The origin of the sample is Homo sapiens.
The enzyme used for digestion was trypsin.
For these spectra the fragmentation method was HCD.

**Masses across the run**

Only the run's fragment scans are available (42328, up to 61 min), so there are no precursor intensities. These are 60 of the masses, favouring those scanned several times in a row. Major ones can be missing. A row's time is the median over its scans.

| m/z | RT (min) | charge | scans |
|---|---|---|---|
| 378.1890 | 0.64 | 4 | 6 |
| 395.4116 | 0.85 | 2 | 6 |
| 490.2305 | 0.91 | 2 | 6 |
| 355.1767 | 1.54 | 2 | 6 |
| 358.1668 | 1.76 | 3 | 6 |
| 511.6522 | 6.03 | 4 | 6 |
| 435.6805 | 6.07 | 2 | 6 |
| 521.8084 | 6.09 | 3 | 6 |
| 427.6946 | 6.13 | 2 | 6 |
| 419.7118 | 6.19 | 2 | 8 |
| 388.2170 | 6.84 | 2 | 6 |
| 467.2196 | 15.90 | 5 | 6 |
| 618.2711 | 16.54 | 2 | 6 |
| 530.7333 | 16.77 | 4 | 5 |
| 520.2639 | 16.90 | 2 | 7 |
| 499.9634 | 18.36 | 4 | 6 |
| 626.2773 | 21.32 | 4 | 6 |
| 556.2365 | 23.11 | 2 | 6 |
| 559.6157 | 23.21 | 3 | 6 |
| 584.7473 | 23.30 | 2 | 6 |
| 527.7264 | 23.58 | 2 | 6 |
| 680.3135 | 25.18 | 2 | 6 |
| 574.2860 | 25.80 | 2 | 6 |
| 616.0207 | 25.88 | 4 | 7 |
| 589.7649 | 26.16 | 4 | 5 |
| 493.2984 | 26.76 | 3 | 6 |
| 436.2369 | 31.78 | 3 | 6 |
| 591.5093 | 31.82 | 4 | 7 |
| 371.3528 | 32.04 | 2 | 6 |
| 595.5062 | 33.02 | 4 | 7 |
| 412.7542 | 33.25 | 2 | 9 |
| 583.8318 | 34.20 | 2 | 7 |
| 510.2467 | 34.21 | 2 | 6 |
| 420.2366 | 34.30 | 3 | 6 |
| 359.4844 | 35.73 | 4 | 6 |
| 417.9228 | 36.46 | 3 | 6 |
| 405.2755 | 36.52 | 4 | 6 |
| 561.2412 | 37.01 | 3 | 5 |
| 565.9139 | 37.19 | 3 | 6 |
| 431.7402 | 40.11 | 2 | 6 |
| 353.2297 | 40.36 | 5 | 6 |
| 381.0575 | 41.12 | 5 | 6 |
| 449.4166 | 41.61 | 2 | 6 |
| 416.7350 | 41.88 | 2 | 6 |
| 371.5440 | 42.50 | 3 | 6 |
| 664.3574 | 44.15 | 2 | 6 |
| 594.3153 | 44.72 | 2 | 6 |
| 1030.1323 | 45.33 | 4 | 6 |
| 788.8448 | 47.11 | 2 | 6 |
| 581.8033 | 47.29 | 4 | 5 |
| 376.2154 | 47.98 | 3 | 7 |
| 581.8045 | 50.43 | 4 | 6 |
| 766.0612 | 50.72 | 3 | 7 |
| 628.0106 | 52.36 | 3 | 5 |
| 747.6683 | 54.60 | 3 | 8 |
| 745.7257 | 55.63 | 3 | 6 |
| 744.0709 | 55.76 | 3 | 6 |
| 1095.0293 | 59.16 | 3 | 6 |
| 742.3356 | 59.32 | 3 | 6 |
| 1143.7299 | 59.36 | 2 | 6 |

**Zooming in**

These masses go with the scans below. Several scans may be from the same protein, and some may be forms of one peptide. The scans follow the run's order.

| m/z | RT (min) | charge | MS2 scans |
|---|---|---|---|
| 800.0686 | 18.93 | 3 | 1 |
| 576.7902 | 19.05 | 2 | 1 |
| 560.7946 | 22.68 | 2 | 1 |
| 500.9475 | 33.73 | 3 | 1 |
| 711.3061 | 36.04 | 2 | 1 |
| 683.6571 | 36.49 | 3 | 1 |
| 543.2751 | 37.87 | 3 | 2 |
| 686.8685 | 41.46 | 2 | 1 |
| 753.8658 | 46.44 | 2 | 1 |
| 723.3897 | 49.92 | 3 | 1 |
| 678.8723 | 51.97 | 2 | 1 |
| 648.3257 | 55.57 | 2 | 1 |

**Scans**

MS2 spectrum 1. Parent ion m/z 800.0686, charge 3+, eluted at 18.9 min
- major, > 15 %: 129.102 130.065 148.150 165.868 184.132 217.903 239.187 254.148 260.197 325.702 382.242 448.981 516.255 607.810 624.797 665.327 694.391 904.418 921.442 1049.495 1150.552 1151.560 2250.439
Sequence: GPVKPTGGPGGGGTQTQQQM[+31.9898]NQLK
Certainty: 35%
Protein: Probable ATP-dependent RNA helicase DDX6 (DDX6, P26196), if the peptide is right
Peak identities:
y(1)-H2O	129.10
b(3)	254.15
y(2)	260.20
b(4)	382.24
y(5)	665.33
b(8)	694.39
y(7)-NH3	904.42
y(7)	921.44
y(8)	1049.50
y(9)	1150.55
y(9) M+1	1151.56

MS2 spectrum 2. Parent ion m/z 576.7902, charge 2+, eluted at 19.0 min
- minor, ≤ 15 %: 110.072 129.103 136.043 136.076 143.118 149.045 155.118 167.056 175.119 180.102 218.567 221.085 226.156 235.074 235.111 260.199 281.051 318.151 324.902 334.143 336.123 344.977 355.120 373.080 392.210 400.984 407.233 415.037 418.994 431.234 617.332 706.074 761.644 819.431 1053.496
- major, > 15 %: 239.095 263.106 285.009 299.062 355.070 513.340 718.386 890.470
Sequence: VM[+31.9898]ATTGGTNLR
Certainty: 90%
Protein: Probable ATP-dependent RNA helicase DDX6 (DDX6, P26196)
Peak identities:
y(1)	175.12
a(2)	235.11
b(2)	263.11
b(3)	334.14
int. M[+31.9898]AT	336.12
y(6)	617.33
y(7)	718.39
y(8)	819.43
y(9)	890.47
y(10)	1053.50

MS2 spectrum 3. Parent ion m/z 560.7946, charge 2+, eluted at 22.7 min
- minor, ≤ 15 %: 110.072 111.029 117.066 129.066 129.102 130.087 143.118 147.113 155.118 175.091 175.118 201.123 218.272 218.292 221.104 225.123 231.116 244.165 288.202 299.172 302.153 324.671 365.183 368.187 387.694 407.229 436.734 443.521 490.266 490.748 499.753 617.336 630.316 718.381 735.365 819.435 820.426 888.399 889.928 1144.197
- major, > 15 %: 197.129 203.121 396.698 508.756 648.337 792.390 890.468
Relative to scan 2, the neutral mass is about 31.99 Da lighter. Shared peaks include that scan's y(1), y(6), y(7), y(8) and y(9). Moved by the same mass: scan 2's b(2) to 231.12, b(3) to 302.15.
Sequence: VMATTGGTNLR
Certainty: 99%
Protein: Probable ATP-dependent RNA helicase DDX6 (DDX6, P26196)
Peak identities:
y(1)	175.12
a(2)	203.12
b(2)	231.12
y(2)	288.20
b(3)	302.15
y(9)-H2O^2+	436.73
y(6)	617.34
y(7)	718.38
y(8)	819.44
y(9)	890.47

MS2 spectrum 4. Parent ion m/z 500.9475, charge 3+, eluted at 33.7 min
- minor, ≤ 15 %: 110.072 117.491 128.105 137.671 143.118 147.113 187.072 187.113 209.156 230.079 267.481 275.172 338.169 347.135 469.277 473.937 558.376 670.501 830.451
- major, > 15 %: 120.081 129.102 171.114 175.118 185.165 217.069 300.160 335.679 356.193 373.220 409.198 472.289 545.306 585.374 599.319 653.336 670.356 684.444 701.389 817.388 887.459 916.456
Sequence: KDNIQAM[+15.9949]VIVPTR
Certainty: 99%
Protein: Probable ATP-dependent RNA helicase DDX6 (DDX6, P26196)
Peak identities:
y(1)	175.12
y(3)^2+	187.11
int. DN	230.08
b(5)^2+	300.16
b(6)^2+	335.68
y(3)-NH3	356.19
y(3)	373.22
b(7)^2+	409.20
y(4)	472.29
y(5)	585.37
b(5)	599.32
b(6)-NH3	653.34
b(6)	670.36
y(6)	684.44
b(7)	817.39
b(8)	916.46

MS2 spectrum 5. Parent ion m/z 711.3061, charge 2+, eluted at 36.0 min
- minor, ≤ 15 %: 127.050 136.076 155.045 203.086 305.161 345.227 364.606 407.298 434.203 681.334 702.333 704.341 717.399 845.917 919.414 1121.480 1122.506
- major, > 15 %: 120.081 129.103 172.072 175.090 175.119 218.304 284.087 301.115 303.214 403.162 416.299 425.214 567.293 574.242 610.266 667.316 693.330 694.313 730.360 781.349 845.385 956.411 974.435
Sequence: GNEFEDYC[+47.9847]LKR
Certainty: 90%
Protein: Probable ATP-dependent RNA helicase DDX6 (DDX6, P26196)
Peak identities:
Imm-F	120.08
Imm-Y	136.08
b(2)-NH3	155.05
b(2)	172.07
y(1)	175.12
b(3)-NH3	284.09
b(3)	301.12
y(2)	303.21
y(3)	416.30
y(4)	567.29
y(5)	730.36
y(6)	845.39
y(7)-H2O	956.41
y(7)	974.44

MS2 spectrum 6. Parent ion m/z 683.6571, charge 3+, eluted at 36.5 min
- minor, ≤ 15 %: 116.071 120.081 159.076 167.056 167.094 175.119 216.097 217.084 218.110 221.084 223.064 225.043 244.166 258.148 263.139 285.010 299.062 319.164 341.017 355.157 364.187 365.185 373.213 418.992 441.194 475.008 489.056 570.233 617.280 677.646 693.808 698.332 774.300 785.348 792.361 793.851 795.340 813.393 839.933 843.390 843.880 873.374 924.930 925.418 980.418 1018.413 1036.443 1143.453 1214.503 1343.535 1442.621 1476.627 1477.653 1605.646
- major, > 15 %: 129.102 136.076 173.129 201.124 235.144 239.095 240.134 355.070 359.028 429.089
Sequence: SLYVAEYH[+57.0215]SEPVEDEKP
Certainty: 50%
Could also be: SLYVAEYHSE[+57.0215]PVEDEKP, probability 20%
The fragments leave the site open.
Protein: Probable ATP-dependent RNA helicase DDX6 (DDX6, P26196), if the peptide is right
Peak identities (top candidate):
y(1)	116.07
Imm-Y	136.08
a(2)	173.13
b(2)	201.12
y(2)	244.17
b(3)	364.19
y(3)	373.21
y(5)	617.28
prec-H2O^3+	677.65
y(11)^2+	693.81
y(6)-H2O	698.33
y(13)-NH3^2+	785.35
y(13)^2+	793.85
y(7)	813.39
y(14)^2+	843.39
y(15)^2+	924.93
y(8)-NH3	925.42

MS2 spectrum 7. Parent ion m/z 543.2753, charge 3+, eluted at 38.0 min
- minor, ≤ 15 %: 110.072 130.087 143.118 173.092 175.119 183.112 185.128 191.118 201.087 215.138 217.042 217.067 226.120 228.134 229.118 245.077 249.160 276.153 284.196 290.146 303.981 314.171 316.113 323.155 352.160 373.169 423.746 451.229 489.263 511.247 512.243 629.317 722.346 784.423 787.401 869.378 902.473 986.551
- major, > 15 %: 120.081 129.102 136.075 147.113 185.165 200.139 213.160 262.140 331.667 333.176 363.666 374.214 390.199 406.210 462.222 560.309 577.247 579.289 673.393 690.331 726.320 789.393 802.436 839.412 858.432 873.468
Sequence: VDHVQM[+15.9949]IVLDEADK
Certainty: 99%
Protein: Probable ATP-dependent RNA helicase DDX6 (DDX6, P26196)
Peak identities:
Imm-H	110.07
y(1)-H2O	129.10
y(1)-NH3	130.09
y(1)	147.11
b(4)^2+	226.12
y(2)	262.14
b(5)^2+	290.15
int. DEA	316.11
y(3)	333.18
b(3)	352.16
b(6)^2+	363.67
b(4)	451.23
y(4)	462.22
y(5)	577.25
b(5)	579.29
y(6)	690.33
b(6)	726.32
y(7)	789.39
b(7)	839.41
y(8)	902.47

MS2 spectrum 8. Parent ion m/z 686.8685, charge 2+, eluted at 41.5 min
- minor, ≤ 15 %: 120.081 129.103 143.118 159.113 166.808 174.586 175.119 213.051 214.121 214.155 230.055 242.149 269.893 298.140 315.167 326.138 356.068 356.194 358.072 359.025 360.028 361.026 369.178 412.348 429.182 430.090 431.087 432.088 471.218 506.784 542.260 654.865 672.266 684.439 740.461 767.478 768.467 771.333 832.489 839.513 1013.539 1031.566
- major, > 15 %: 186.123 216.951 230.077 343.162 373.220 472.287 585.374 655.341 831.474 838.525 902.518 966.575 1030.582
Against scan 4, this peptide measures about 128.10 Da lighter. Shared peaks include that scan's y(1), y(3), y(4), y(5) and y(6). Moved by the same mass: scan 4's b(5) to 471.22 (b(4) here), b(6) to 542.26 (b(5) here).
Sequence: DNIQAM[+15.9949]VIVPTR
Certainty: 99%
Protein: Probable ATP-dependent RNA helicase DDX6 (DDX6, P26196)
Peak identities:
y(1)	175.12
b(2)-NH3	213.05
int. IQ-CO	214.16
b(2)	230.08
int. IQ	242.15
a(3)	315.17
b(3)-NH3	326.14
b(3)	343.16
y(3)-NH3	356.19
y(3)	373.22
b(4)	471.22
y(4)	472.29
y(9)-H2O^2+	506.78
b(5)	542.26
y(5)	585.37
prec-CH4SO^2+	654.87
b(6)-NH3	672.27
y(6)	684.44
y(7)-CH4SO	767.48
b(7)-NH3	771.33
y(7)	831.47
y(8)	902.52
y(9)-CH4SO	966.58
y(9)-NH3	1013.54
y(9)	1030.58

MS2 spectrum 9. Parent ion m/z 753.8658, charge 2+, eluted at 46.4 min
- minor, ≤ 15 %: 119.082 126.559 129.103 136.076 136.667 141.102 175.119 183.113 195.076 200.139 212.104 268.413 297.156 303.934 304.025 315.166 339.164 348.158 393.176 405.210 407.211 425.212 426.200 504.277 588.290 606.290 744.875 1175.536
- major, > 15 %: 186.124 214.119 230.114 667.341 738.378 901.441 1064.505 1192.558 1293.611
Sequence: [+57.0215]-GVTQYYAYVTER
Certainty: 60%
Protein: Probable ATP-dependent RNA helicase DDX6 (DDX6, P26196), if the peptide is right
Peak identities:
Imm-Y	136.08
y(1)	175.12
a(2)	186.12
int. TQ-H2O	212.10
b(2)	214.12
int. TQ	230.11
b(3)-H2O	297.16
b(3)	315.17
int. TQY	393.18
y(3)	405.21
b(4)-H2O	425.21
b(4)-NH3	426.20
y(4)	504.28
b(5)	606.29
y(5)	667.34
y(6)	738.38
y(7)	901.44
y(8)	1064.51
y(9)-NH3	1175.54
y(9)	1192.56
y(10)	1293.61

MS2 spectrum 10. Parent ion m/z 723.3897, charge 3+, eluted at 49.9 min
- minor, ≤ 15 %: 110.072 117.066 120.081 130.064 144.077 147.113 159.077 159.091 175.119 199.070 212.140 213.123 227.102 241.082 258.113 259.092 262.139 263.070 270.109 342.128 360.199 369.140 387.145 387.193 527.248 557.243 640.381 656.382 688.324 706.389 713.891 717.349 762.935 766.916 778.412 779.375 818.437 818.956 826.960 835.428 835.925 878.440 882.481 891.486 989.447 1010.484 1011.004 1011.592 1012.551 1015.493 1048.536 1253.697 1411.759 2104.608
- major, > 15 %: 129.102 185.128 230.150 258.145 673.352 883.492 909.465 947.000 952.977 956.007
Sequence: [+57.0215]-SIEEQLGTEIKPIPSNIDK
Certainty: 65%
Protein: Probable ATP-dependent RNA helicase DDX6 (DDX6, P26196), if the peptide is right
Peak identities:
a(1)	117.07
y(1)-H2O	129.10
y(1)	147.11
int. GT	159.08
a(2)	230.15
int. EE-H2O	241.08
b(2)	258.15
int. EE	259.09
y(2)	262.14
b(3)	387.19
int. PSNID	527.25
y(6)	673.35
y(13)^2+	706.39
y(14)^2+	762.94
y(15)^2+	826.96
y(16)-H2O^2+	882.48
y(8)	883.49
y(16)^2+	891.49
y(17)-H2O^2+	947.00
y(17)^2+	956.01
y(9)	1011.59
y(18)^2+	1012.55
y(11)	1253.70
y(13)	1411.76

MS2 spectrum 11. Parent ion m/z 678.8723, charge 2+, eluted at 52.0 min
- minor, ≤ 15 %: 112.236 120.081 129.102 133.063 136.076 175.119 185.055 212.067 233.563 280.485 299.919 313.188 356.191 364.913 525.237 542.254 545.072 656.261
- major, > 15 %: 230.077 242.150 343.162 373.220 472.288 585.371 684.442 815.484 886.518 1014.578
Against scan 8, this peptide measures about 15.99 Da lighter. The peaks in common include scan 8's b(2), b(3), b(5), y(1), y(3), y(4), y(5) and y(6). Shifted by that mass: scan 8's y(7) to 815.48, y(8) to 886.52, y(9) to 1014.58.
Sequence: DNIQAMVIVPTR
Certainty: 99%
Protein: Probable ATP-dependent RNA helicase DDX6 (DDX6, P26196)
Peak identities:
y(1)	175.12
b(2)-H2O	212.07
b(2)	230.08
int. IQ	242.15
int. IQA	313.19
b(3)	343.16
y(3)-NH3	356.19
y(3)	373.22
y(4)	472.29
b(5)	542.25
y(5)	585.37
y(6)	684.44
y(7)	815.48
y(8)	886.52
y(9)	1014.58

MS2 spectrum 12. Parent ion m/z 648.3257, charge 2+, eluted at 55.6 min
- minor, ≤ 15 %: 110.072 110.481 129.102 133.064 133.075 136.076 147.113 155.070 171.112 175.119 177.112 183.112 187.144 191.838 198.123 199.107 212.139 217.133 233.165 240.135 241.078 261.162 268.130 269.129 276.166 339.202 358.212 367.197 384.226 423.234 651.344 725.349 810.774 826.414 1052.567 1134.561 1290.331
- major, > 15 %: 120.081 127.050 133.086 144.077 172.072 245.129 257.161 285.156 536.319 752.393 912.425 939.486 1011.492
Sequence: [+57.0215]-NLVC[+57.0215]TDLFTR
Certainty: 80%
Protein: Probable ATP-dependent RNA helicase DDX6 (DDX6, P26196), if the peptide is right
Peak identities:
Imm-F	120.08
a(1)	144.08
b(1)	172.07
y(1)	175.12
int. LF-CO	233.17
a(2)	257.16
int. LF	261.16
b(2)-NH3	268.13
y(2)	276.17
b(2)	285.16
b(3)-NH3	367.20
b(3)	384.23
y(3)	423.23
y(4)	536.32
y(5)	651.34
y(6)	752.39
y(7)	912.43
y(8)	1011.49

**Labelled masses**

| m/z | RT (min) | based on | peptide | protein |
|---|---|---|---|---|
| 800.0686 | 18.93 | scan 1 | GPVKPTGGPGGGGTQTQQQM[+31.9898]NQLK (only a guess) | DDX6, if the peptide is right |
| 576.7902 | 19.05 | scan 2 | VM[+31.9898]ATTGGTNLR | DDX6 |
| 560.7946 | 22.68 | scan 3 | VMATTGGTNLR | DDX6 |
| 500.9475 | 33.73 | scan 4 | KDNIQAM[+15.9949]VIVPTR | DDX6 |
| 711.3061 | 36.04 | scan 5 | GNEFEDYC[+47.9847]LKR | DDX6 |
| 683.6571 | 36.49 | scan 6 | SLYVAEYH[+57.0215]SEPVEDEKP (only a guess) | DDX6, if the peptide is right |
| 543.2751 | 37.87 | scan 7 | VDHVQM[+15.9949]IVLDEADK | DDX6 |
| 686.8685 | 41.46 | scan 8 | DNIQAM[+15.9949]VIVPTR | DDX6 |
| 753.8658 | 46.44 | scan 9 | [+57.0215]-GVTQYYAYVTER (uncertain) | DDX6, if the peptide is right |
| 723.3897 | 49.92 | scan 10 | [+57.0215]-SIEEQLGTEIKPIPSNIDK (uncertain) | DDX6, if the peptide is right |
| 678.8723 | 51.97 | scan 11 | DNIQAMVIVPTR | DDX6 |
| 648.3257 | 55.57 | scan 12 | [+57.0215]-NLVC[+57.0215]TDLFTR (uncertain) | DDX6, if the peptide is right |

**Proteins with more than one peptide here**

- Scans 2, 3, 4, 5, 7, 8 and 11: 5 peptides of Probable ATP-dependent RNA helicase DDX6 (DDX6, P26196). These scans cover residues 95-105, 162-174, 196-206 and 237-250 of its 483 residues. Scans 1, 6, 9, 10 and 12 may belong here too.